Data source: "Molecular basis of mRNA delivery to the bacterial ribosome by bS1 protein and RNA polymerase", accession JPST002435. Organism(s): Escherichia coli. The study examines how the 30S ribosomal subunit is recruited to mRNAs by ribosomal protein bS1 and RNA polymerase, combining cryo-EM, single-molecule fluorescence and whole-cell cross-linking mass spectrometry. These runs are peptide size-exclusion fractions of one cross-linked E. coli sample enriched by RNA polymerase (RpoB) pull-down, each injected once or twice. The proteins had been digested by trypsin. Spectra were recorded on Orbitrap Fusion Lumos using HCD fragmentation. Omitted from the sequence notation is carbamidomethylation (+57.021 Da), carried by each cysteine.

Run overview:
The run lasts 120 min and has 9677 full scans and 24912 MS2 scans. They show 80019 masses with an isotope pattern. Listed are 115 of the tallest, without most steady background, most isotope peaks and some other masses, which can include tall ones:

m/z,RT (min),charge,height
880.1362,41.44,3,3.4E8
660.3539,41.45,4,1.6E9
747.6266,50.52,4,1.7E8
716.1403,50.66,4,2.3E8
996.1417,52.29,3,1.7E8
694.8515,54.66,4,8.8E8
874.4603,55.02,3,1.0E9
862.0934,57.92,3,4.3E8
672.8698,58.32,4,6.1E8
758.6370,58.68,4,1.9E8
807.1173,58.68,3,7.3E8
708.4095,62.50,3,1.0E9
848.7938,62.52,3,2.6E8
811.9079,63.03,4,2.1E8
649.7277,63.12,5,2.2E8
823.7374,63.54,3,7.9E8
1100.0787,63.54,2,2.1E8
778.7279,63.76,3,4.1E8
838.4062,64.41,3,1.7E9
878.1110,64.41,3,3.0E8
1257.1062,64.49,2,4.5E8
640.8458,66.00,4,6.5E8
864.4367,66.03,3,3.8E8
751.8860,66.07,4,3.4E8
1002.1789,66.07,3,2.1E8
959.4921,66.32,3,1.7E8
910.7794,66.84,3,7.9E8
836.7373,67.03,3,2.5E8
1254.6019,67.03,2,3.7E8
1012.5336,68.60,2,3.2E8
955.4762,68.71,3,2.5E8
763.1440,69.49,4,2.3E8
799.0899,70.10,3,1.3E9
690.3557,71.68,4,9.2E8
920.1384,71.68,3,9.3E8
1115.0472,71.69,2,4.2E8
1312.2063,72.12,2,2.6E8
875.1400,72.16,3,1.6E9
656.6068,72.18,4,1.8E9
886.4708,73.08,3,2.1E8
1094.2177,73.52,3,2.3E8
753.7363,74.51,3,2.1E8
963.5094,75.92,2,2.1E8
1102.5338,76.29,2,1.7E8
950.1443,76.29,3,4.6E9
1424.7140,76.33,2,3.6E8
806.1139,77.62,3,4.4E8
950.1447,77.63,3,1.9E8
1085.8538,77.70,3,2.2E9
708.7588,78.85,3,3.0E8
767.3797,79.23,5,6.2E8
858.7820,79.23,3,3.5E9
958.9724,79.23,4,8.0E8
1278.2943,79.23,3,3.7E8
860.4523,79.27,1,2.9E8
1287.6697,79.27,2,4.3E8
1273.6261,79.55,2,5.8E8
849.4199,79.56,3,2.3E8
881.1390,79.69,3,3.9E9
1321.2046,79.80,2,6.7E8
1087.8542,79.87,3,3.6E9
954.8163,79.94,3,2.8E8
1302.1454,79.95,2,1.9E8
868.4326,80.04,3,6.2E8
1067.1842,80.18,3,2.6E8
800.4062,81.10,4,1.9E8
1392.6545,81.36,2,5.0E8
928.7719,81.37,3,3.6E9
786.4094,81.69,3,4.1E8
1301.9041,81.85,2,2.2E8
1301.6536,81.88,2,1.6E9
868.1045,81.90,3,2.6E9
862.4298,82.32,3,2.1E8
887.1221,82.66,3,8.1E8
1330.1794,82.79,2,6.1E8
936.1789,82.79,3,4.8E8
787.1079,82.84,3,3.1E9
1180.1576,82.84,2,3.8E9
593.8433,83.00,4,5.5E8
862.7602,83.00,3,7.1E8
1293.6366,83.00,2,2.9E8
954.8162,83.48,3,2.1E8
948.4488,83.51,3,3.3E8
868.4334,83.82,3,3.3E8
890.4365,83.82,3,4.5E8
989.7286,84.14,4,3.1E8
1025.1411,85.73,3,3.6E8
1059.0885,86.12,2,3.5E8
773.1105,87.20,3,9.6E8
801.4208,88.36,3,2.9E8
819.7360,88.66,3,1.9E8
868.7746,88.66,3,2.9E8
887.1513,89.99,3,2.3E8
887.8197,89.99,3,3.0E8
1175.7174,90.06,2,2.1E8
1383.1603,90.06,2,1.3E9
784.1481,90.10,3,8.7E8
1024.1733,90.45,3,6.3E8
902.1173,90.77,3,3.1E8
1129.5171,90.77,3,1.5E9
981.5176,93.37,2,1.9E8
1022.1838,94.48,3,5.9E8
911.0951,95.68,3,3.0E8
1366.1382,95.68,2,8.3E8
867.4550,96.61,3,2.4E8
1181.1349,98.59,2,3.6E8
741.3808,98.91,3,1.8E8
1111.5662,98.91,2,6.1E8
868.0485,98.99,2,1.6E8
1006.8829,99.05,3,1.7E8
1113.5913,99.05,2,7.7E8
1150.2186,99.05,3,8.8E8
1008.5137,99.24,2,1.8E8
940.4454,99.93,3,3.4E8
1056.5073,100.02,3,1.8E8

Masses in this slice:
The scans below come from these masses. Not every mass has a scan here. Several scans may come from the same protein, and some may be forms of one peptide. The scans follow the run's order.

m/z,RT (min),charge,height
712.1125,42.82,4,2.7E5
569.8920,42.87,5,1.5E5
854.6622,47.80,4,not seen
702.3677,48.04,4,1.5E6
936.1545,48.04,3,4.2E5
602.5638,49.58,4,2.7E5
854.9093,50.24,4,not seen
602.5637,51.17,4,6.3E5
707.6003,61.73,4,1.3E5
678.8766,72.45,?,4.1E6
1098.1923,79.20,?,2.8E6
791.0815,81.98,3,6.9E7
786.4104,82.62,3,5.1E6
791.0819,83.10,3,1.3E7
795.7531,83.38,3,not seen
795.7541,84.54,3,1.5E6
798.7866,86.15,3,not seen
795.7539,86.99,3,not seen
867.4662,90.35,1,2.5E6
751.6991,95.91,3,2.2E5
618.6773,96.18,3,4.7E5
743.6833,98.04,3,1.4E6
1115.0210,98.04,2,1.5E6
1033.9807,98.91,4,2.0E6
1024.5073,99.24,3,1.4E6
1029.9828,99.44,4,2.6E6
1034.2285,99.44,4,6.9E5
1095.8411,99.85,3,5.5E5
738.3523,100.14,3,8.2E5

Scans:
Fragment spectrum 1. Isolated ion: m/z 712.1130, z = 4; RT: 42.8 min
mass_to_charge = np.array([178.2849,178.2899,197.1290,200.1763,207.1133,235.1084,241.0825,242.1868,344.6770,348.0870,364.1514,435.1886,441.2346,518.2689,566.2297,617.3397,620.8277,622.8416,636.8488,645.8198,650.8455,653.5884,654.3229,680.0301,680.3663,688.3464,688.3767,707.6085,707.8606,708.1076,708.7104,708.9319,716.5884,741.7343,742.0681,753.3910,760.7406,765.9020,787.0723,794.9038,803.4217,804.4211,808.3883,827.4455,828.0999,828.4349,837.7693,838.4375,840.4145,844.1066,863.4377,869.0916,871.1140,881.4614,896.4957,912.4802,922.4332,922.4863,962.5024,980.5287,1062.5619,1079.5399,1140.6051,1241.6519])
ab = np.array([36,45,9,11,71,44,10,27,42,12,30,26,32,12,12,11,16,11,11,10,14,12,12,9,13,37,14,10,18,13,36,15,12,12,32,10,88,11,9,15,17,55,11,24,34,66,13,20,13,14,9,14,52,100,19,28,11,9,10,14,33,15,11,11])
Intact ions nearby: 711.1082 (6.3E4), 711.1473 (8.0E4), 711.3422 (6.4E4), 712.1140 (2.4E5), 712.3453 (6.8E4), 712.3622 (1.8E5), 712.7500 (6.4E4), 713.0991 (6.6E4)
Fragment assignments: y8 881.46, y8^2 441.23, y9 980.53, y11^2 620.83, y14^2 794.90, y15^2 863.44, y17^2 962.50, y19^2 1062.56, y19^3 708.71, y20^3 741.73, y21^2 1140.61, y21^3 760.74, y22^3 804.42, y23^2 1241.65, y23^3 828.10, y24^3 871.11, y24^4 653.59, b2 235.11, b3 364.15, b4 435.19, b5 566.23, b9 922.43, a2 207.11, precursor-18^4 707.61, precursor-17^4 707.86, VP internal 197.13, precursor-17^4 M+1 708.11, y23^3 M+1 828.43
Candidate peptides:
- SFEAMGVSLVVHPHNPYVPTSHANVR [fairly confident]
From: Oxygen-dependent coproporphyrinogen-III oxidase (hemF, Q8XBI4)

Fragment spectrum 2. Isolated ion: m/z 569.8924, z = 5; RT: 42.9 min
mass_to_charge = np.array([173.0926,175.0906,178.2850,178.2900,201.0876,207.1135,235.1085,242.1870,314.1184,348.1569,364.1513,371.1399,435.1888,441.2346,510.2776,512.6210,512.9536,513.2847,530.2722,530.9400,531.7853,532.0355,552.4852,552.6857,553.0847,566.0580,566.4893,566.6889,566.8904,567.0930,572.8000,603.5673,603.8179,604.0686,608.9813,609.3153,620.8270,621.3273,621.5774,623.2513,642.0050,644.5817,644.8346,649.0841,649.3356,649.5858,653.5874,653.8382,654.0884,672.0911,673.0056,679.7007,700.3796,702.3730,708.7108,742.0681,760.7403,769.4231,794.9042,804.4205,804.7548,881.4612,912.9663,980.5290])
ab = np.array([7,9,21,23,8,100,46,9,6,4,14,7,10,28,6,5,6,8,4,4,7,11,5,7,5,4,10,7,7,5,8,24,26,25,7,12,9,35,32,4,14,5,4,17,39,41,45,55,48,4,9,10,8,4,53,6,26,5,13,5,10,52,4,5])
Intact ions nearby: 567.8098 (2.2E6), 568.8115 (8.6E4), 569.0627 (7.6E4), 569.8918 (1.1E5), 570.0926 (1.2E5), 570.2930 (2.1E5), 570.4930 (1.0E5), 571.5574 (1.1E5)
Same neutral mass as scan 1, at another charge and at about the same time. Shared peaks include scan 1's y8, y8^2, y9, y11^2, y14^2, y19^3, y21^3 and y22^3.
Fragment assignments: y8 881.46, y8^2 441.23, y9 980.53, y11^2 620.83, y14^2 794.90, y14^3 530.27, y16^2 912.97, y16^3 608.98, y17^3 642.01, y18^3 679.70, y19^3 708.71, y21^3 760.74, y22^3 804.42, y25^5 552.49, b2 235.11, b3 364.15, b4 435.19, b6 623.25, a2 207.11, precursor-17^5 566.49, FEA internal 348.16, y25^5 M+1 552.69, precursor-17^5 M+1 566.69, precursor-17^5 M+2 566.89, precursor-17^5 M+3 567.09, y16^3 M+1 609.32, y22^3 M+1 804.75
Candidate peptides:
- SFEAMGVSLVVHPHNPYVPTSHANVR [confident]
From: Oxygen-dependent coproporphyrinogen-III oxidase (hemF, Q8XBI4)

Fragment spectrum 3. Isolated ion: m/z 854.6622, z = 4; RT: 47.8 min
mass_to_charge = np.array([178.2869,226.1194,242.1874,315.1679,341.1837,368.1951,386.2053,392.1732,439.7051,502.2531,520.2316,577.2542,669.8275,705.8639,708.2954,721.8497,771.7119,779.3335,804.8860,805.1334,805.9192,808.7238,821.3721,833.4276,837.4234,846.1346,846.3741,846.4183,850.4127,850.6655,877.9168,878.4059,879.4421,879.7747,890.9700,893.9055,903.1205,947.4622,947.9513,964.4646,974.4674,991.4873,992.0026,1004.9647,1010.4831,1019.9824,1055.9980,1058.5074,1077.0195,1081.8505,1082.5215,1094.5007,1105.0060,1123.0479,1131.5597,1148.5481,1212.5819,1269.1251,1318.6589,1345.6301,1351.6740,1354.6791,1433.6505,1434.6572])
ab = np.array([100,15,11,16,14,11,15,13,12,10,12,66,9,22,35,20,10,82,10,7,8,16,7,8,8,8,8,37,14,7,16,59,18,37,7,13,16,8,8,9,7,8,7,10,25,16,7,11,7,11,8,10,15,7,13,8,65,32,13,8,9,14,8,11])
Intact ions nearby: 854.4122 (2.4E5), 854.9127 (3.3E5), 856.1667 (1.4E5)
Fragment assignments: y3 392.17, y4 520.23, y5 577.25, y6 708.30, y7 779.33, y8 878.41, y8^2 439.71, y9 991.49, y13 1433.65, y20^2 1094.50, y27^3 1010.48, b4 315.17, b5 386.21, b22^2 1148.55, b23^2 1212.58, b23^3 808.72, b24^2 1269.13, b24^3 846.42, b25^2 1318.66, b25^3 879.44, b26^3 903.12, y9-17 974.47, b3-18 226.12, b5-18 368.20, PDK internal 341.18, b25^3 M+1 879.77, y13 M+1 1434.66
Candidate peptides:
- ATAAAPDKPLYQGFINGHEPCGQIVAMGQGCR at M+1 [fairly confident]
From: Uncharacterized zinc-type alcohol dehydrogenase-like protein YphC (yphC, P77360)

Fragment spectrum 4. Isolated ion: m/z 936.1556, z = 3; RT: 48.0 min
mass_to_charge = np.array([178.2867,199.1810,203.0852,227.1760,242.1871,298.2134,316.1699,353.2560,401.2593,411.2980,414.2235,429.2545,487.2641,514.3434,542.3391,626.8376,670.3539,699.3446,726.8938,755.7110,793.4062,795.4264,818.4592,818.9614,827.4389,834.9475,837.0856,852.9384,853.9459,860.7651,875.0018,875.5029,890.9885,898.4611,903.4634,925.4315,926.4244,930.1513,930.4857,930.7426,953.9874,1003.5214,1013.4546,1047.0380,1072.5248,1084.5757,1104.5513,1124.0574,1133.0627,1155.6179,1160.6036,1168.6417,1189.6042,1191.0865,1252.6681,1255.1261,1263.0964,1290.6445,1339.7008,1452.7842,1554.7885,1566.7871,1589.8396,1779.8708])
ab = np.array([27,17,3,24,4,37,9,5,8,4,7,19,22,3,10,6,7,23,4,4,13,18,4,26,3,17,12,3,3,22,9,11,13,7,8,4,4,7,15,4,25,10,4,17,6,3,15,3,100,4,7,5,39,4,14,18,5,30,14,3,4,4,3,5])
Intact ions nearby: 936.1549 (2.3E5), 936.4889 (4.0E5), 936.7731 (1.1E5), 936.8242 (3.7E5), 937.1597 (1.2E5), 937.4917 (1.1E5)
Fragment assignments: y5 487.26, y7 699.34, y8 827.44, y8^2 414.22, y11 1084.58, y12 1155.62, y13 1252.67, y13^2 626.84, y14 1339.70, y14^2 670.35, y15 1452.78, y15^2 726.89, y16 1589.84, y16^2 795.43, y17^2 852.94, y18^2 903.46, y19^2 953.99, y20^2 1003.52, y21^2 1047.04, y22^2 1104.55, y23^2 1133.06, y24^2 1189.60, y25^2 1255.13, y25^3 837.09, y26^2 1290.64, y26^3 860.77, y27^3 898.46, b2 227.18, b3 298.21, b4 429.25, b5 542.34, b15 1554.79, b23^2 1160.60, y23-18^2 1124.06, a2 199.18, a4 401.26, a5 514.34, precursor-18^3 930.15, precursor-17^3 930.49, AM internal 203.09, IK internal 242.19, LAM internal 316.17
Candidate peptides:
- ILAMLGDSVTTDHISPAGSIKPDSPAGR [confident]
From: Aconitate hydratase A (acnA, P25516)

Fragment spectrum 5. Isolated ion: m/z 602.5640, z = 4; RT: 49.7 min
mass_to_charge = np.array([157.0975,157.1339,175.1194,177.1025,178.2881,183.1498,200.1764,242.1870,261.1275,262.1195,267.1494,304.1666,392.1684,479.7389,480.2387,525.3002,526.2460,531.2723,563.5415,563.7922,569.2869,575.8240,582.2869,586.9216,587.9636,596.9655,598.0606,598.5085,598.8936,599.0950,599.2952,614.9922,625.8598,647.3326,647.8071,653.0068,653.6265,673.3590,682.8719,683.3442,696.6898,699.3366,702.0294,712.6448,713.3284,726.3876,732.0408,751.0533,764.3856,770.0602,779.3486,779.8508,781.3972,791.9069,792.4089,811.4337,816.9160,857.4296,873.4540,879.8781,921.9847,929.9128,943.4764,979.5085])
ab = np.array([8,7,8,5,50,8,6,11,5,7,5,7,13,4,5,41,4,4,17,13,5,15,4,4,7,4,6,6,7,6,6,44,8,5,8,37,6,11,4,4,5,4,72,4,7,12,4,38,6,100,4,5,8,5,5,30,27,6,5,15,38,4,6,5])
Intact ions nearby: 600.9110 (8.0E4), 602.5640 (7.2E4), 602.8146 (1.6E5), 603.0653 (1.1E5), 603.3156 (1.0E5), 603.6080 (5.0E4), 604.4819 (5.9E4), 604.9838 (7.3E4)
Fragment assignments: none
Candidate peptides: no peptide assigned

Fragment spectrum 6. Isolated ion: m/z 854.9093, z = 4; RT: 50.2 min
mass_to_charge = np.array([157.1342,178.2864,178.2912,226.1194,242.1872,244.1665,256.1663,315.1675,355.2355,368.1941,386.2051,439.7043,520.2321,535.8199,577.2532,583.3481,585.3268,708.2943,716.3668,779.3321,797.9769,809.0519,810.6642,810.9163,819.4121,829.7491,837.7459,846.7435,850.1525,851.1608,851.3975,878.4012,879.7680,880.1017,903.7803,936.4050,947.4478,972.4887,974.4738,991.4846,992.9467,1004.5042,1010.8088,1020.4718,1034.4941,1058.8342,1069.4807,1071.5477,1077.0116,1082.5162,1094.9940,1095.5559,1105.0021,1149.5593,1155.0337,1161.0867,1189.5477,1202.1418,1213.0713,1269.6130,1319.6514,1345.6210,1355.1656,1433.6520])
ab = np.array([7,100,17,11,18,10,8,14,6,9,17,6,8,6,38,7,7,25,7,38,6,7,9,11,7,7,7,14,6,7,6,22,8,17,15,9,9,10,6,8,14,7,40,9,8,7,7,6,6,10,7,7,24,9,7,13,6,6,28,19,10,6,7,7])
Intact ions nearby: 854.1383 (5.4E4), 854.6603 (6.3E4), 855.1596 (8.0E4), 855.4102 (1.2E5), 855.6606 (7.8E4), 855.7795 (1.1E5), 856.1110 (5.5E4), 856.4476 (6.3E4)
Fragment assignments: y4 520.23, y5 577.25, y6 708.29, y7 779.33, y8 878.40, y8^2 439.70, y9 991.48, y13 1433.65, y17^2 936.41, y18^2 992.95, y20^2 1094.99, y24^2 1345.62, y27^3 1010.81, y28^3 1034.49, b4 315.17, b5 386.21, b14^2 716.37, b23^2 1213.07, b23^3 809.05, b24^2 1269.61, b24^3 846.74, b25^3 879.77, b3-18 226.12, b5-18 368.19, precursor-18^4 850.15, b25^3 M+1 880.10
Candidate peptides:
- ATAAAPDKPLYQGFIN(+0.98)GHEPCGQIVAMGQGCR at M+1 [fairly confident]
From: Uncharacterized zinc-type alcohol dehydrogenase-like protein YphC (yphC, P77360)

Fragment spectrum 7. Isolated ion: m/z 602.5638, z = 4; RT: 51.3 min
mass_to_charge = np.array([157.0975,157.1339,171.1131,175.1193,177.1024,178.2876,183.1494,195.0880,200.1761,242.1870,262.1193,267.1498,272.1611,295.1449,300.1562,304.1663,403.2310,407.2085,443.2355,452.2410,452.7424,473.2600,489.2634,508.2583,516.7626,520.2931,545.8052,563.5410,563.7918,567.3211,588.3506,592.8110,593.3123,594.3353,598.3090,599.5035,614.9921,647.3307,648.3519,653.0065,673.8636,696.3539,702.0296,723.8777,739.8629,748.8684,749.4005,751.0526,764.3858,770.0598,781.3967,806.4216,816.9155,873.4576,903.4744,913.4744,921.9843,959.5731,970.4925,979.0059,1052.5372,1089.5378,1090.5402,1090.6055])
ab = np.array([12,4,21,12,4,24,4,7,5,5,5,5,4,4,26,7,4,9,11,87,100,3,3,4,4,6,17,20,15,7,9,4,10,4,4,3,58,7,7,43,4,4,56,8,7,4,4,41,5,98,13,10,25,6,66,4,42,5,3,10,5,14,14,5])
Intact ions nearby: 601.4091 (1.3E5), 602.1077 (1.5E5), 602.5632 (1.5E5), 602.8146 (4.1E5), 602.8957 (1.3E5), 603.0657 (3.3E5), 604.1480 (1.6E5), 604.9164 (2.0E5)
Fragment assignments: y1 175.12, y3 403.23, y8^2 473.26, y13^2 781.40, y14^2 816.92, y15^2 873.46, y16^2 921.98, y16^3 614.99, y17^2 979.01, y17^3 653.01, y18^2 1052.54, y18^3 702.03, y19^3 751.05, y19^4 563.54, y20^3 770.06, b2 157.10, b3 304.17, y16-17^2 913.47, y17-17^2 970.49, precursor-17^4 598.31, FN internal 262.12, FF-28 internal 267.15, E(+14.02)K internal 272.16, FF internal 295.14, y19^4 M+1 563.79
Candidate peptides:
- VGFFNPIASE(+14.02)KEEGTRLDLDR [doubtful]
- VGFFNPIASEKE(+14.02)EGTRLDLDR [doubtful]
- VGFFNPIASEKEE(+14.02)GTRLDLDR [doubtful]
The peaks do not settle the modification site.
From: Small ribosomal subunit protein bS16 (rpsP, P0A7T5), if the peptide is right

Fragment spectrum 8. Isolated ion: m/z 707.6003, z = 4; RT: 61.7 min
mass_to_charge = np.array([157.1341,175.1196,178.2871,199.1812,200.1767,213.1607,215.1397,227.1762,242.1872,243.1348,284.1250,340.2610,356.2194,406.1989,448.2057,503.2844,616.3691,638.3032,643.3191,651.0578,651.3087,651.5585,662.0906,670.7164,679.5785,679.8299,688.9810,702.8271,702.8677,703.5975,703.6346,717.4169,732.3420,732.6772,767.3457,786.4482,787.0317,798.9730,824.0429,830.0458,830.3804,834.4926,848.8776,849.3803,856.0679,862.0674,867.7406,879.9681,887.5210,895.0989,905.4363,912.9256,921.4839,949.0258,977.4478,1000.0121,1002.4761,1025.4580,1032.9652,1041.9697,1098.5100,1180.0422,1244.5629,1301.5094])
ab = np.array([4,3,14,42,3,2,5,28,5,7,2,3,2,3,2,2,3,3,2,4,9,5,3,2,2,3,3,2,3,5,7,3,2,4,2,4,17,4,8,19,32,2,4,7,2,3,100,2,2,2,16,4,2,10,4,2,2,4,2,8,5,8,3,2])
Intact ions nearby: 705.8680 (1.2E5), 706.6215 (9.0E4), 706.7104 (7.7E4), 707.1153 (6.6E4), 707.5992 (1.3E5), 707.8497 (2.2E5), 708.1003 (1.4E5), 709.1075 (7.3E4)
Fragment assignments: y4 448.21, y8 1025.46, y10^2 638.30, y11^2 702.83, y12^2 767.35, y13^2 848.88, y14^2 912.93, y15^2 977.45, y16^2 1041.97, y17^2 1098.51, y17^3 732.68, y18^2 1180.04, y18^3 787.03, y19^2 1244.56, y19^3 830.05, y20^3 867.74, y20^4 651.06, y21^3 905.44, b2 227.18, b3 340.26, y16-18^2 1032.97, a2 199.18, LE-28 internal 215.14, LE internal 243.13, LLE internal 356.22, LEY internal 406.20, y20^4 M+1 651.31, y20^4 M+2 651.56, y19^3 M+1 830.38, y13^2 M+1 849.38
Candidate peptides:
- LLLEYLEEKYEEHLYE(+14.02)RDEGDK [tentative]
- LLLEYLEEKYEEHLYER(+14.02)DEGDK [doubtful]
- LLLEYLEEKYEEHLYERD(+14.02)EGDK [doubtful]
The peaks do not settle the modification site.
From: Glutathione S-transferase class-mu 26 kDa isozyme (P08515, Schistosoma japonicum), if the peptide is right

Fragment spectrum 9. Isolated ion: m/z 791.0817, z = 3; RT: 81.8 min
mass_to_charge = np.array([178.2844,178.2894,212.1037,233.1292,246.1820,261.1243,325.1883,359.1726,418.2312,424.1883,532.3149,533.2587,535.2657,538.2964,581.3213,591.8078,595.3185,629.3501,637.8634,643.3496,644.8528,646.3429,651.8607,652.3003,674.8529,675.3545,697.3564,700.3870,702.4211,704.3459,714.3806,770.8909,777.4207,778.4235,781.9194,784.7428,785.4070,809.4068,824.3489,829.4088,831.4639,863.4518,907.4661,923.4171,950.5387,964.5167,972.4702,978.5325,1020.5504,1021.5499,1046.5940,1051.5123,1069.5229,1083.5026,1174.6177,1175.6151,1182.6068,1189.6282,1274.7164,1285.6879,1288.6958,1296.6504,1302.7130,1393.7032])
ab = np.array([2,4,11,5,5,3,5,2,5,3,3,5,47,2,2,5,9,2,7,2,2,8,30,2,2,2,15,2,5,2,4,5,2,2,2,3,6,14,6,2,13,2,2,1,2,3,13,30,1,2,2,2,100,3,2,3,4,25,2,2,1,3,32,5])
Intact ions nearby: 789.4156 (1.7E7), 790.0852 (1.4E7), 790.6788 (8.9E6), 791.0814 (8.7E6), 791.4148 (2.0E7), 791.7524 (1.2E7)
Fragment assignments: y2 246.18, y4 418.23, y5 533.26, y6 646.34, y7 809.41, y8 972.47, y9 1069.52, y9^2 535.27, y10 1182.61, y10^2 591.81, y11 1296.65, y12 1393.70, y12^2 697.36, y13^2 770.89, b4 532.31, b6 702.42, b7 831.46, b8 978.53, b9^2 538.30, b10 1189.63, b10^2 595.32, b11 1302.71, b11^2 651.86, b12^2 700.39, b13^2 781.92, b14^2 863.45, y9-18 1051.51, b11-17 1285.69, b11-17^2 643.35, a8 950.54, a11 1274.72, precursor-17^3 785.41, PN internal 212.10, PY-28 internal 233.13, PY internal 261.12, PNL internal 325.19, FPN internal 359.17, PYY internal 424.19, PYYID internal 652.30
Candidate peptides:
- KFE(+14.02)LGLEFPNLPYYIDGDVK [leaning]
- K(+14.02)FELGLEFPNLPYYIDGDVK [doubtful]
The peaks do not settle the modification site.
From: Glutathione S-transferase class-mu 26 kDa isozyme (P08515, Schistosoma japonicum)

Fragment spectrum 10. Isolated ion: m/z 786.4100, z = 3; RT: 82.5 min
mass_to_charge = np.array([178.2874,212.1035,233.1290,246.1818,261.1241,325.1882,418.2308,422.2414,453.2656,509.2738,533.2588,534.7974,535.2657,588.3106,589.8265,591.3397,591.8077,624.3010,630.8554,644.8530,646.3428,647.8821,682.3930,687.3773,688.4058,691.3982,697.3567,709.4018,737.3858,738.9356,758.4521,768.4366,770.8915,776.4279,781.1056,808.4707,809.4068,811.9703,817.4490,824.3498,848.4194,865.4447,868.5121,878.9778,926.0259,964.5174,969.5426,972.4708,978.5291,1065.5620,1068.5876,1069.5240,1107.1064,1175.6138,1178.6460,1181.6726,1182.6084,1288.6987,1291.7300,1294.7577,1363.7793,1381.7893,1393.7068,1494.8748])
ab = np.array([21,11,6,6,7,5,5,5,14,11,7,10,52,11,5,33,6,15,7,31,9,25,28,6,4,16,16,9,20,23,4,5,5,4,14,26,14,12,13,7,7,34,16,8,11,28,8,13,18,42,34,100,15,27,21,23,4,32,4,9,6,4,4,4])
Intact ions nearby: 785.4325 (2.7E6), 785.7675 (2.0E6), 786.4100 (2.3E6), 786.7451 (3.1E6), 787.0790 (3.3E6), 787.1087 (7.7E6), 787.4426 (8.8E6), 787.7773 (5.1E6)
Fragment assignments: y2 246.18, y4 418.23, y5 533.26, y6 646.34, y7 809.41, y8 972.47, y9 1069.52, y9^2 535.27, y10 1182.61, y10^2 591.81, y12 1393.71, y12^2 697.36, y13^2 770.89, b6 688.41, b7 817.45, b8 964.52, b10 1175.61, b10^2 588.31, b11 1288.70, b11^2 644.85, PNL internal 325.19
Candidate peptides:
- KFELGLEFPNLPYYIDGDVK [confident]
From: Glutathione S-transferase class-mu 26 kDa isozyme (P08515, Schistosoma japonicum)
Probable co-eluting peptide: RPQVLDVPYLLSIQLDSFQK (3+, m/z 787.11): y3 422.24, y4 509.27, y5 624.30, b6 709.40, y6 737.39, b7 808.47, y7 865.44, y8 978.53, y9 1065.56, b9 1068.59, y10 1178.65, b10 1181.67, y11 1291.73, b11 1294.76, b12 1381.79, b13 1494.87

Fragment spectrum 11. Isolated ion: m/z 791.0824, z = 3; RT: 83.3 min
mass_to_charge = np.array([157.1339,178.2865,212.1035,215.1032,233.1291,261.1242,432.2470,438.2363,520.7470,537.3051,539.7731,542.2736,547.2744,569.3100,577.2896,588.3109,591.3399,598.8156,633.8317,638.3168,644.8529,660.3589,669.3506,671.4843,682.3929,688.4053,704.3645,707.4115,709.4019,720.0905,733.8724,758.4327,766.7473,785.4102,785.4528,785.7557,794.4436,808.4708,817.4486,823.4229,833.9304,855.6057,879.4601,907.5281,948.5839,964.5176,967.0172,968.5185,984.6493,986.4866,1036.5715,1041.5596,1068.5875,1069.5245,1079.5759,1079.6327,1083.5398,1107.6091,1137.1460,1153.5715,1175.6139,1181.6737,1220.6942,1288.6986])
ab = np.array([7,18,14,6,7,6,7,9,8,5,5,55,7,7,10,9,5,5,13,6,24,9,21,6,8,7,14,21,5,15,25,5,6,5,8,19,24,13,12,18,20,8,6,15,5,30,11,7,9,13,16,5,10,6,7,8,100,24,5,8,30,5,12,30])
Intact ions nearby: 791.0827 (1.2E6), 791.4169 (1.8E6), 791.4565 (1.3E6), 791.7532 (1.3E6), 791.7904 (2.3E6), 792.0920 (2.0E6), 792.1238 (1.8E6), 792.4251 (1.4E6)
Fragment assignments: none
Candidate peptides: unidentified

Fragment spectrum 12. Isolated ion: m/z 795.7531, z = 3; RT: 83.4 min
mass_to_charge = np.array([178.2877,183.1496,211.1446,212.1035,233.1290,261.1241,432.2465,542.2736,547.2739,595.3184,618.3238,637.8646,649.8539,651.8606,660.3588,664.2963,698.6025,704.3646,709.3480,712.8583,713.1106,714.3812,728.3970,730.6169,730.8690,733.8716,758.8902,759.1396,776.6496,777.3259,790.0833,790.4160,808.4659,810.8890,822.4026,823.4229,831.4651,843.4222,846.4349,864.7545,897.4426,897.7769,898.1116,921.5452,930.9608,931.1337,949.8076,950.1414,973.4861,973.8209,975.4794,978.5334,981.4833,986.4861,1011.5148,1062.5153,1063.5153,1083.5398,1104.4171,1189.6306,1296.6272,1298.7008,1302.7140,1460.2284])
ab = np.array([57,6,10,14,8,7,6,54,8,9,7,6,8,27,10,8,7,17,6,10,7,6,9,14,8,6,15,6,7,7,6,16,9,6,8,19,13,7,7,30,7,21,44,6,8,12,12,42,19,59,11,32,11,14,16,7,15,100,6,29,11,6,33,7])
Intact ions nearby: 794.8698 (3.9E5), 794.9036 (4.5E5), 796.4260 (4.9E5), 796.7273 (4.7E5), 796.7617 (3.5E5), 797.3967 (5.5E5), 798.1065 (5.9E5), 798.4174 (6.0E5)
Fragment assignments: none
Candidate peptides: unidentified

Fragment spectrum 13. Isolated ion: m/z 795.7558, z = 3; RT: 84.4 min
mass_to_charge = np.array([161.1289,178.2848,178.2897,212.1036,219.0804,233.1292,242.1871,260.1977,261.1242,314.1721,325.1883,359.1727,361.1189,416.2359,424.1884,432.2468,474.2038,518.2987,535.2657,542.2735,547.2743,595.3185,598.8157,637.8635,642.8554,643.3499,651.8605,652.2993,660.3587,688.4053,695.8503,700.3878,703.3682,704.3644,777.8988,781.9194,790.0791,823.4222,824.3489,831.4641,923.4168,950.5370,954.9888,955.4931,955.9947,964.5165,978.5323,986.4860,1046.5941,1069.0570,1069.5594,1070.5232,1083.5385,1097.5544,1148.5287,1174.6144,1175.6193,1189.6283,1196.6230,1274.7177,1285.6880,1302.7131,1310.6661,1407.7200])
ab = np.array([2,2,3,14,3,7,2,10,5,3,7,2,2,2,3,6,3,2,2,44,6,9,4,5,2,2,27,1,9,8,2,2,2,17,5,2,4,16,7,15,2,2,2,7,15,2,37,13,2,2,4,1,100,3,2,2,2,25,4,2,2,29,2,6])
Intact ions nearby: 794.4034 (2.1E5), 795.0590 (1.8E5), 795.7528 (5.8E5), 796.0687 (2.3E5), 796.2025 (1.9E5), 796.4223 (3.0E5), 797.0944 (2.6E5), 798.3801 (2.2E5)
Fragment assignments: none
Candidate peptides: not identified

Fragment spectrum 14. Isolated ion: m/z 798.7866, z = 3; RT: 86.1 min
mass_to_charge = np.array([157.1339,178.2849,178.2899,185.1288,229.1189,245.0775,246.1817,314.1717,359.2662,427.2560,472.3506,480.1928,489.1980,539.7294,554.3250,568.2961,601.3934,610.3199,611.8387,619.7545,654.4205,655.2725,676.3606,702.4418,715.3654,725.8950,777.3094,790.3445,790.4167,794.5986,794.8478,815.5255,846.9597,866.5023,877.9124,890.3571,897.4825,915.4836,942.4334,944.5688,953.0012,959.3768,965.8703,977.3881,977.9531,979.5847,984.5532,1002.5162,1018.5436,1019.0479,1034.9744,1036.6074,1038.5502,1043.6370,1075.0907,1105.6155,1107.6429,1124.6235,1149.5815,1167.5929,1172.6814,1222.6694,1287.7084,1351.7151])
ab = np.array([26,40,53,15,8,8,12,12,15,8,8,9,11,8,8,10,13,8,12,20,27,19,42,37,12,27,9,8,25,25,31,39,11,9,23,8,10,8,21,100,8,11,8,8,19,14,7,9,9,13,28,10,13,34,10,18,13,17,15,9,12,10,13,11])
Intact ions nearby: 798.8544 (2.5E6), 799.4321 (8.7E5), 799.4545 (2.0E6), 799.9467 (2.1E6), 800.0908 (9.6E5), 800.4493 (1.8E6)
Fragment assignments: y2 246.18, y3 359.27, y4 472.35, y5 601.39, y6 702.44, y7 815.53, y8 944.57, y9 1043.64, y10 1172.68, y11 1287.71, y18^2 984.55, y20^2 1105.62, b2 185.13, b3 314.17, b4 427.26, b6 654.42, b8 866.50, b9 979.58, b10 1036.61, b11 1107.64, b11^2 554.33, b12 1222.67, b12^2 611.84, b13 1351.72, b13^2 676.36, b14^2 725.90, b15^2 790.42, b16^2 846.96, b17^2 897.48, b19^2 1018.54, b20^2 1075.09, b21^2 1124.62, b18-18^2 953.00, a2 157.13, DI internal 229.12, DE internal 245.08, b19^2 M+1 1019.05
Candidate peptides:
- AIEIKVPDIGADEVEITEILVK [confident]
From: Dihydrolipoyllysine-residue acetyltransferase component of pyruvate dehydrogenase complex (aceF, P06959)

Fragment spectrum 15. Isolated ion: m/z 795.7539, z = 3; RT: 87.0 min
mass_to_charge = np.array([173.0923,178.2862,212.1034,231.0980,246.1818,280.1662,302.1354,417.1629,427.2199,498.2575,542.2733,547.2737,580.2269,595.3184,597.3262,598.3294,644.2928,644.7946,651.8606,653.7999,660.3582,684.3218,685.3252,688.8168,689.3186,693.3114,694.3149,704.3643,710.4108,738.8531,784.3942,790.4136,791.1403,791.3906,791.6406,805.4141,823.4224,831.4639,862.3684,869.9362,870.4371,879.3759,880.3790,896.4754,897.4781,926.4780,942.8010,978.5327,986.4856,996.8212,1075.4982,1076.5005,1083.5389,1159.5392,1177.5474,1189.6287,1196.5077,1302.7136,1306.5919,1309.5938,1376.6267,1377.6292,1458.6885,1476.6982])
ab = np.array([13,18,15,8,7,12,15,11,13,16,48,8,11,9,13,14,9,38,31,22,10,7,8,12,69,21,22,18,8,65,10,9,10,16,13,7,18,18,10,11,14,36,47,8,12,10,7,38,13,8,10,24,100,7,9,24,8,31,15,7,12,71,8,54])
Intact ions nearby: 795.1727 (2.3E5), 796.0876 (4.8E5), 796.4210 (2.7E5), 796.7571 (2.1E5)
Fragment assignments: none
Candidate peptides: unassigned

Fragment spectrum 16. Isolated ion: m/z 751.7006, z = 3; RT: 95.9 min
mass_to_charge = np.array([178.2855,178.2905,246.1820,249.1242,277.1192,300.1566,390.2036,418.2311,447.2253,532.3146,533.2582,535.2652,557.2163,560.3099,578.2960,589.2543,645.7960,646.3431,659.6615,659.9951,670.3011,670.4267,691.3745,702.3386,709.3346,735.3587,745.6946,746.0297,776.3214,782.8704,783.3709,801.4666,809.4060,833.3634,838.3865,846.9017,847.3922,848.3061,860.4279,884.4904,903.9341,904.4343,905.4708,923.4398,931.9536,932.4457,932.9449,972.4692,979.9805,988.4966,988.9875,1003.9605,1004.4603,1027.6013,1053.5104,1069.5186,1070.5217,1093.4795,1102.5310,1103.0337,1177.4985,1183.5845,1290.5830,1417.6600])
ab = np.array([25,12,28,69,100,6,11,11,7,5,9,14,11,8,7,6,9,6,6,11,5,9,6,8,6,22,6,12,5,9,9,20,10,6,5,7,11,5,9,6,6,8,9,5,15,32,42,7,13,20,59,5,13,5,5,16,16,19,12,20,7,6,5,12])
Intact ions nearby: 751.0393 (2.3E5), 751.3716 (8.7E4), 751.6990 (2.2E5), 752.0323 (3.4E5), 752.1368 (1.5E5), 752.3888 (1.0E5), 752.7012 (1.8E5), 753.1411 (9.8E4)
Fragment assignments: none
Candidate peptides: no confident match

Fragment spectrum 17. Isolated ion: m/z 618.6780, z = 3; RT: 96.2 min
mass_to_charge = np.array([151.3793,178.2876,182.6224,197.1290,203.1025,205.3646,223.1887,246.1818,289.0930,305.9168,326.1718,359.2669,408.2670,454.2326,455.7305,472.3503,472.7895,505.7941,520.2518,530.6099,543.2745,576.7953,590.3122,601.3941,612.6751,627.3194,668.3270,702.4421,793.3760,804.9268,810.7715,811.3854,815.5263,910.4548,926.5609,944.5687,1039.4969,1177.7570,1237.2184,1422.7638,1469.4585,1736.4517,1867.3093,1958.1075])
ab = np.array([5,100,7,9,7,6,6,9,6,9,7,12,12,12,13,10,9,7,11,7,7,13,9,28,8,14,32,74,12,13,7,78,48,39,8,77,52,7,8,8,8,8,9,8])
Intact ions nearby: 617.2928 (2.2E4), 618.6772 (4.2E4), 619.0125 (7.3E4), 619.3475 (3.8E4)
Relative to scan 14, the neutral mass is about 540.33 Da lighter. Recurring here: that scan's y2, y3, y4, y5, y6, y7 and y8. Shifted by that mass: scan 14's b13 to 811.39 (b8 here).
Fragment assignments: y2 246.18, y3 359.27, y4 472.35, y5 601.39, y6 702.44, y7 815.53, y7^2 408.27, y8 944.57, y8^2 472.79, b2 197.13, b7 668.33, b8 811.39, b9 910.45, b10 1039.50, y8-18 926.56, b8-18 793.38, precursor-18^3 612.68, PDI internal 326.17, PDIGA internal 454.23
Candidate peptides:
- VPDIGADE(+14.02)VEITEILVK [leaning]
- VPD(+14.02)IGADEVEITEILVK [doubtful]
- PVDIGADE(+14.02)VEITEILVK [doubtful]
From: Dihydrolipoyllysine-residue acetyltransferase component of pyruvate dehydrogenase complex (aceF, P06959), if the peptide is right

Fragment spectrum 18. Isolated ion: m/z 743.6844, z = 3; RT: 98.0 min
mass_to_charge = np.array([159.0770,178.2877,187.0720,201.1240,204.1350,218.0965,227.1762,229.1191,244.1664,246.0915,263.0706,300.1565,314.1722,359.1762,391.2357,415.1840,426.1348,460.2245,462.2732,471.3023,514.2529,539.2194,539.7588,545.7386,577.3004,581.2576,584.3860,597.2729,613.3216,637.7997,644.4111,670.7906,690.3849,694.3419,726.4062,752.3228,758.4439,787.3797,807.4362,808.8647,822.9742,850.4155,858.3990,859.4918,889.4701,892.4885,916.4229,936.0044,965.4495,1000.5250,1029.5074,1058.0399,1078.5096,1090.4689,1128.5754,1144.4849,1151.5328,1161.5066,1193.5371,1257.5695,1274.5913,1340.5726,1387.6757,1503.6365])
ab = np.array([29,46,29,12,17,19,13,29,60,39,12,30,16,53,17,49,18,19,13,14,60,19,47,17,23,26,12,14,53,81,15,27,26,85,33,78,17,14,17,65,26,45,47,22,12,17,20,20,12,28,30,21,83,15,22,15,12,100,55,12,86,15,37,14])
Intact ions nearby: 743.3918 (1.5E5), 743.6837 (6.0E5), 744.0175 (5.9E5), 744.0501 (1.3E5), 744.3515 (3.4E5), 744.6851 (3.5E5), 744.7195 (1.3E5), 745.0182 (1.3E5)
Fragment assignments: y2 244.17, y3 391.24, y4 462.27, y5 577.30, y6 690.38, y7 850.42, y9 1078.51, y9^2 539.76, y10 1193.54, y10^2 597.27, y11 1340.57, y11^2 670.79, y12 1503.64, y12^2 752.32, y13^2 808.86, y14^2 858.40, y16^2 965.45, b2 187.07, b3 300.16, b4 415.18, b5 514.25, b6 613.32, b7 726.41, b8 889.47, b10 1151.53, a2 159.08, LD-28 internal 201.12, LD internal 229.12, M(+15.99)D internal 263.07, DVV internal 314.17, YM(+15.99)D internal 426.13, LYM(+15.99)D internal 539.22
Candidate peptides:
- DALDVVLYM(+15.99)DPMCLDAFPK [confident]
From: Glutathione S-transferase class-mu 26 kDa isozyme (P08515, Schistosoma japonicum)

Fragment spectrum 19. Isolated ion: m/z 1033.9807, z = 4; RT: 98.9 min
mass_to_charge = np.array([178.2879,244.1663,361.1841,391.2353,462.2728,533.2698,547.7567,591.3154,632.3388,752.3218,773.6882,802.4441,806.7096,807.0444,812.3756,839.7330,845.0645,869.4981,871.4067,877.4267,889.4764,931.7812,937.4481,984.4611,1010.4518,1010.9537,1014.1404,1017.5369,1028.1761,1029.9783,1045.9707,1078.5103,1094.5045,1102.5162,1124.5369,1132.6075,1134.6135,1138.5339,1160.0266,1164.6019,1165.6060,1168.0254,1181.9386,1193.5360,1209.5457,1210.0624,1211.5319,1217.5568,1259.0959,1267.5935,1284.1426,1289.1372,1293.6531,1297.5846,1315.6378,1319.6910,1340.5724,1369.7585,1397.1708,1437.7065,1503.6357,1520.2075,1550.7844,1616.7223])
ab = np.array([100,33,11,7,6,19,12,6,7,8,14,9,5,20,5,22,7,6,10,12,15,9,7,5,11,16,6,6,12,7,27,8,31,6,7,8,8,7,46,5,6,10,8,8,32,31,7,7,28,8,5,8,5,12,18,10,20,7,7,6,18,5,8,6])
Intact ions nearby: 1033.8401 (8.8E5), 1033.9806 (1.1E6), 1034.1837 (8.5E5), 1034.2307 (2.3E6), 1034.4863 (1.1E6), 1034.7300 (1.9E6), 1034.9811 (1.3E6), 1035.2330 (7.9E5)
Compared with scan 18, the neutral mass is about 1903.86 Da heavier. The peaks in common include that scan's y2, y3, y4, y11, y12 and y12^2.
Fragment assignments: y2 244.17, y3 391.24, y4 462.27, y9 1094.50, y9^2 547.76, y11 1340.57, y12 1503.64, y12^2 752.32, y13 1616.72, b10 1138.53, b15^2 871.41, b17^2 1010.45, b18^2 1045.97, b19^2 1102.52, b20^2 1160.03, b20^3 773.69, b21^3 806.71, b22^2 1259.10, b22^3 839.73, b23^2 1315.64, b23^3 877.43, b24^2 1397.17, b24^3 931.78, b26^2 1520.21, b17^2 M+1 1010.95
Candidate peptides:
- TYLNGDHVTHPDFMLYDALDVVLYMDPM(+15.99)CLDAFPK [fairly confident]
From: Glutathione S-transferase class-mu 26 kDa isozyme (P08515, Schistosoma japonicum)

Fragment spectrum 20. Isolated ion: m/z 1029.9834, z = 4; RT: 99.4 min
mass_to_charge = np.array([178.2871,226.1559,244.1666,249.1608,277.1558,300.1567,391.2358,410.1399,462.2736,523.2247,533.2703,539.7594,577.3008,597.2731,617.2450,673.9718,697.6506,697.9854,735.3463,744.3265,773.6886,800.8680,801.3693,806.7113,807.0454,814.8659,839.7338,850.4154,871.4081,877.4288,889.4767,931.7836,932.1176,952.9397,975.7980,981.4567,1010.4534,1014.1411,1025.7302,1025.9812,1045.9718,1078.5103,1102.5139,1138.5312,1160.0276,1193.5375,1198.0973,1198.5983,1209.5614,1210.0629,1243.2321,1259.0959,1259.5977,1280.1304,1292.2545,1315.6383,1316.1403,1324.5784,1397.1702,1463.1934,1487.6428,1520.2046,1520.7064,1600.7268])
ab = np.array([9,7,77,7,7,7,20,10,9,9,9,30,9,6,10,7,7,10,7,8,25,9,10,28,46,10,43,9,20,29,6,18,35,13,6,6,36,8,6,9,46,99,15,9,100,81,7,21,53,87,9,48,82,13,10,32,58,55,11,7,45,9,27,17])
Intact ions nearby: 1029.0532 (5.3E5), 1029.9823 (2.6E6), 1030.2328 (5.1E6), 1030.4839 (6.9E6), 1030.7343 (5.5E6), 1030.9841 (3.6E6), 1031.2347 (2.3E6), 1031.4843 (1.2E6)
Against scan 19, this peptide measures about 15.99 Da lighter. Shared peaks include that scan's b23^2, b23^3, b24^2, b24^3, b26^2, y2, y3 and y4. Moved by the same mass, divided by the ion's charge: that scan's y9 to 1078.51, y9^2 to 539.76, y11 to 1324.58, y12 to 1487.64, y12^2 to 744.33.
Fragment assignments: y2 244.17, y3 391.24, y4 462.27, y5 577.30, y7 850.42, y8 981.46, y9 1078.51, y9^2 539.76, y10 1193.54, y10^2 597.27, y11 1324.58, y12 1487.64, y12^2 744.33, y13 1600.73, y13^2 800.87, b10 1138.53, b14^2 814.87, b15^2 871.41, b16^2 952.94, b17^2 1010.45, b17^3 673.97, b18^2 1045.97, b18^3 697.65, b19^2 1102.51, b19^3 735.35, b20^2 1160.03, b20^3 773.69, b21^2 1209.56, b21^3 806.71, b22^2 1259.10, b22^3 839.73, b23^2 1315.64, b23^3 877.43, b24^2 1397.17, b24^3 931.78, b26^2 1520.20, y2-18 226.16, precursor-17^4 1025.73, YL-28 internal 249.16, YL internal 277.16, DAL internal 300.16, YMD internal 410.14, MLYD internal 523.22, PMCLD internal 617.25, b18^3 M+1 697.99, y13^2 M+1 801.37, b21^3 M+1 807.05, b24^3 M+1 932.12, precursor-17^4 M+1 1025.98, b21^2 M+1 1210.06, b22^2 M+1 1259.60, b23^2 M+1 1316.14, b26^2 M+1 1520.71
Candidate peptides:
- TYLNGDHVTHPDFMLYDALDVVLYMDPMCLDAFPK [confident]
From: Glutathione S-transferase class-mu 26 kDa isozyme (P08515, Schistosoma japonicum)

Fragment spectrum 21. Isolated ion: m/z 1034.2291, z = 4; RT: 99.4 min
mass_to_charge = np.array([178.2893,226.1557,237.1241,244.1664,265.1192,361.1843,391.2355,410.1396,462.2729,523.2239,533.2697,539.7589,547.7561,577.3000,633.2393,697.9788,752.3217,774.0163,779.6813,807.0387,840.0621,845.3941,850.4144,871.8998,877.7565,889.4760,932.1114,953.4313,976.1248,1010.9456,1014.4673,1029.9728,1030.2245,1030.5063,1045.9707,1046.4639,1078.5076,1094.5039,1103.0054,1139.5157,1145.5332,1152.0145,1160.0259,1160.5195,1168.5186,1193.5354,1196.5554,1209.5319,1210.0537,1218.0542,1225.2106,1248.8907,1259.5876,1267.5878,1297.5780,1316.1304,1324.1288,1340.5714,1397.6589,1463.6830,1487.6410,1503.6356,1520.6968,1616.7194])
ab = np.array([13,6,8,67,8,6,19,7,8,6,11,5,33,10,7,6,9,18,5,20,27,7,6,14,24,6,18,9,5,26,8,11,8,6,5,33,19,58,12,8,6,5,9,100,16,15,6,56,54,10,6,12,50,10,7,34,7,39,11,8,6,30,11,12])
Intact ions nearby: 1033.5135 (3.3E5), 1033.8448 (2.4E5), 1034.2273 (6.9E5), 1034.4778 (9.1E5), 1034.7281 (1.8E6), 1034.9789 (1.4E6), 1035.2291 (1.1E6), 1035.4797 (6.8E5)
Compared with scan 19, this peptide measures about 0.99 Da heavier. The peaks in common include that scan's y3, y4, y9, y9^2, y11, y12, y12^2 and y13. Moved by the same mass, divided by the ion's charge: that scan's b10 to 1139.52, b15^2 to 871.90, b17^2 to 1010.95, b18^2 to 1046.46, b19^2 to 1103.01.
Fragment assignments: y2 244.17, y3 391.24, y4 462.27, y5 577.30, y7 850.41, y9 1094.50, y9^2 547.76, y10 1209.53, y11 1340.57, y12 1503.64, y12^2 752.32, y13 1616.72, y20^2 1196.56, y27^3 1078.51, b2 265.12, b10 1139.52, b15^2 871.90, b16^2 953.43, b17^2 1010.95, b18^2 1046.46, b18^3 697.98, b19^2 1103.01, b20^2 1160.52, b20^3 774.02, b21^2 1210.05, b21^3 807.04, b22^2 1259.59, b22^3 840.06, b23^2 1316.13, b23^3 877.76, b24^2 1397.66, b24^3 932.11, b26^2 1520.70, b33^3 1297.58, y2-18 226.16, y9-64 1030.51, y10-64 1145.53, b20-17^2 1152.01, a2 237.12, precursor-17^4 1029.97, YMD internal 410.14, MLYD internal 523.22, PM(+15.99)CLD internal 633.24, precursor-17^4 M+1 1030.22
Candidate peptides:
- TYLN(+0.98)GDHVTHPDFMLYDALDVVLYMDPM(+15.99)CLDAFPK [fairly confident]
From: Glutathione S-transferase class-mu 26 kDa isozyme (P08515, Schistosoma japonicum)

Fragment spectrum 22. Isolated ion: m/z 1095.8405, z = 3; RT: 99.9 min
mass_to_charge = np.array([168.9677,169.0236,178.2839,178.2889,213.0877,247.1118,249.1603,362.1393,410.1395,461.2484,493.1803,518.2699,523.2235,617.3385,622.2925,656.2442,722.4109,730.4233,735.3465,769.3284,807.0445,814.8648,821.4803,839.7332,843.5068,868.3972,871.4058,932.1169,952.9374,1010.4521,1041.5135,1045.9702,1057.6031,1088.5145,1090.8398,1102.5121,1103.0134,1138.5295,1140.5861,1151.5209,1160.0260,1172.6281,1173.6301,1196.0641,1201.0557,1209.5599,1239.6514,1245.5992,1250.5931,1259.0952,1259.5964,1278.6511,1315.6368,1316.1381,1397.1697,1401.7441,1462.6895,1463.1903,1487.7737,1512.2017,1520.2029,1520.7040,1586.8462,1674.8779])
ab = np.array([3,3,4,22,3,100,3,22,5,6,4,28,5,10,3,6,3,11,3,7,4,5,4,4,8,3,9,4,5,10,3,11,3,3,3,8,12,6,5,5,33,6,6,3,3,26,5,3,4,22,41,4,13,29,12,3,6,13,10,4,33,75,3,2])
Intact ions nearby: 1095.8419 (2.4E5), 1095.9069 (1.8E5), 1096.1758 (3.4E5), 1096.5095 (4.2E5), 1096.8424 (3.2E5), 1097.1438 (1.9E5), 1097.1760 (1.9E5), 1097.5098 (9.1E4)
Compared with scan 20, the neutral mass is about 831.40 Da lighter. Shared peaks include scan 20's b18^2, b19^2, b20^2, b21^2, b22^2, b23^2, b24^2 and b26^2. Moved by the same mass: that scan's y9 to 247.11 (y2 here), y10 to 362.14 (y3 here), y11 to 493.18 (y4 here), y12 to 656.24 (y5 here), y13 to 769.33 (y6 here).
Fragment assignments: y2 247.11, y3 362.14, y4 493.18, y5 656.24, y6 769.33, y7 868.40, b10 1138.53, b14^2 814.86, b15^2 871.41, b16^2 952.94, b17^2 1010.45, b18^2 1045.97, b19^2 1102.51, b20^2 1160.03, b21^2 1209.56, b22^2 1259.10, b23^2 1315.64, b24^2 1397.17, b25^2 1462.69, b26^2 1520.20, b20-17^2 1151.52, b21-17^2 1201.06, b22-17^2 1250.59, PD internal 213.09, YMD internal 410.14, MLYD internal 523.22, b19^2 M+1 1103.01, b22^2 M+1 1259.60, b23^2 M+1 1316.14, b25^2 M+1 1463.19, b26^2 M+1 1520.70
Candidate peptides:
- TYLNGDHVTHPDFMLYDALDVVLYMDPM [confident]
From: Glutathione S-transferase class-mu 26 kDa isozyme (P08515, Schistosoma japonicum)

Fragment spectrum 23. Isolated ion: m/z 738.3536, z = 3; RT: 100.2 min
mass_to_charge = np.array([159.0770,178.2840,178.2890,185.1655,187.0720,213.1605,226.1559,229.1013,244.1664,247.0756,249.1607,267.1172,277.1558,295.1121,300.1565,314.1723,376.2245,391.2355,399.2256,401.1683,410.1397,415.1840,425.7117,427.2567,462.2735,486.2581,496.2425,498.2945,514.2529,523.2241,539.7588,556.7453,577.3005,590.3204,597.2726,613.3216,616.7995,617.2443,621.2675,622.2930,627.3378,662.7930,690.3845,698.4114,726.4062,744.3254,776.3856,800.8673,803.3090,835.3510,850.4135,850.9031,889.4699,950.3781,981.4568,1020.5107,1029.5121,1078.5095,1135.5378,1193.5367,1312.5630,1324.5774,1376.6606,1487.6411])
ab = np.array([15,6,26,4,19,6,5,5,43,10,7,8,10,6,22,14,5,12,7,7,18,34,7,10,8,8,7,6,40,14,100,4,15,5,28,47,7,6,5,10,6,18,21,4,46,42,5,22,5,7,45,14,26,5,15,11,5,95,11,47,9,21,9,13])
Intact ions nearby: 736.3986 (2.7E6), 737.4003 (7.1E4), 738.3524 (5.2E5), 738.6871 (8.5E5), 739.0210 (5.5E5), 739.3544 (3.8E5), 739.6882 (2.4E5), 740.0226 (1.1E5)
Relative to scan 18, this peptide measures about 15.99 Da lighter. Shared peaks include that scan's y4, y5, y6, y7, y9, y9^2, y10 and y10^2. Shifted by that mass, divided by the ion's charge: that scan's b10 to 1135.54, y11 to 1324.58, y11^2 to 662.79, y12 to 1487.64, y12^2 to 744.33.
Fragment assignments: y2 244.17, y3 391.24, y4 462.27, y5 577.30, y6 690.38, y7 850.41, y7^2 425.71, y8 981.46, y9 1078.51, y9^2 539.76, y10 1193.54, y10^2 597.27, y11 1324.58, y11^2 662.79, y12 1487.64, y12^2 744.33, y13^2 800.87, b2 187.07, b3 300.16, b4 415.18, b5 514.25, b6 613.32, b7 726.41, b8 889.47, b9 1020.51, b10 1135.54, y2-18 226.16, b5-18 496.24, a2 159.08, a5 486.26, a7 698.41, VL-28 internal 185.17, VL internal 213.16, PM internal 229.10, MD internal 247.08, LY-28 internal 249.16, YM-28 internal 267.12, LY internal 277.16, YM internal 295.11, DVV internal 314.17, VLY internal 376.22, ALDV internal 399.23, YMD internal 410.14, LDVV internal 427.26, LYMD internal 523.22, PMCLD internal 617.24
Candidate peptides:
- DALDVVLYMDPMCLDAFPK [confident]
From: Glutathione S-transferase class-mu 26 kDa isozyme (P08515, Schistosoma japonicum)

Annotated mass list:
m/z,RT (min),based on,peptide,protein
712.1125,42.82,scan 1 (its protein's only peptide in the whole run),SFEAMGVSLVVHPHNPYVPTSHANVR,hemF (rests on one peptide)
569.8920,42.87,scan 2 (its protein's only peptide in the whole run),SFEAMGVSLVVHPHNPYVPTSHANVR,hemF (rests on one peptide)
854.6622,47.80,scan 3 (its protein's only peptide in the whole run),ATAAAPDKPLYQGFINGHEPCGQIVAMGQGCR at M+1,yphC (rests on one peptide)
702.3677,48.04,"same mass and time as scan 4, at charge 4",ILAMLGDSVTTDHISPAGSIKPDSPAGR,acnA
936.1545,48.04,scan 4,ILAMLGDSVTTDHISPAGSIKPDSPAGR,acnA
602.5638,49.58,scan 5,no label,-
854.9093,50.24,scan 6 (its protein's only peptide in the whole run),ATAAAPDKPLYQGFIN(+0.98)GHEPCGQIVAMGQGCR at M+1,yphC (rests on one peptide)
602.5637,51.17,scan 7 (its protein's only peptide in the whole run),VGFFNPIASE(+14.02)KEEGTRLDLDR (only a guess),"rpsP, if the peptide is right (rests on one peptide)"
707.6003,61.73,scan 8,LLLEYLEEKYEEHLYE(+14.02)RDEGDK (only a guess),"Glutathione S-transferase class-mu 26 kDa isozyme (P08515), if the peptide is right"
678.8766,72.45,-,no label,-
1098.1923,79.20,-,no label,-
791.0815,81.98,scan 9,KFE(+14.02)LGLEFPNLPYYIDGDVK (site uncertain),Glutathione S-transferase class-mu 26 kDa isozyme (P08515)
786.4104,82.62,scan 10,KFELGLEFPNLPYYIDGDVK,Glutathione S-transferase class-mu 26 kDa isozyme (P08515)
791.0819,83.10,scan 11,no label,-
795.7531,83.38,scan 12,no label,-
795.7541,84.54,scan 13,no label,-
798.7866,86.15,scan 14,AIEIKVPDIGADEVEITEILVK,aceF
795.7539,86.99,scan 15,no label,-
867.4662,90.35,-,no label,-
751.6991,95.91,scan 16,no label,-
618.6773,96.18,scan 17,VPDIGADE(+14.02)VEITEILVK (uncertain),"aceF, if the peptide is right"
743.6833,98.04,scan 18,DALDVVLYM(+15.99)DPMCLDAFPK,Glutathione S-transferase class-mu 26 kDa isozyme (P08515)
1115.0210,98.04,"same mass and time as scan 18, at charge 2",DALDVVLYM(+15.99)DPMCLDAFPK,Glutathione S-transferase class-mu 26 kDa isozyme (P08515)
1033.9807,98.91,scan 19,TYLNGDHVTHPDFMLYDALDVVLYMDPM(+15.99)CLDAFPK,Glutathione S-transferase class-mu 26 kDa isozyme (P08515)
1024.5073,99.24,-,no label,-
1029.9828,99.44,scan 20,TYLNGDHVTHPDFMLYDALDVVLYMDPMCLDAFPK,Glutathione S-transferase class-mu 26 kDa isozyme (P08515)
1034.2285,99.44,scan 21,TYLN(+0.98)GDHVTHPDFMLYDALDVVLYMDPM(+15.99)CLDAFPK,Glutathione S-transferase class-mu 26 kDa isozyme (P08515)
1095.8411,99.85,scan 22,TYLNGDHVTHPDFMLYDALDVVLYMDPM,Glutathione S-transferase class-mu 26 kDa isozyme (P08515)
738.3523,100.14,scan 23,DALDVVLYMDPMCLDAFPK,Glutathione S-transferase class-mu 26 kDa isozyme (P08515)

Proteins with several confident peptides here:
- Scans 9, 10, 18, 19, 20, 21, 22 and 23: 4 peptides of Glutathione S-transferase class-mu 26 kDa isozyme (P08515, Schistosoma japonicum). These scans cover residues 45-64 and 141-175 of its 218 residues. Scan 8 may belong here too.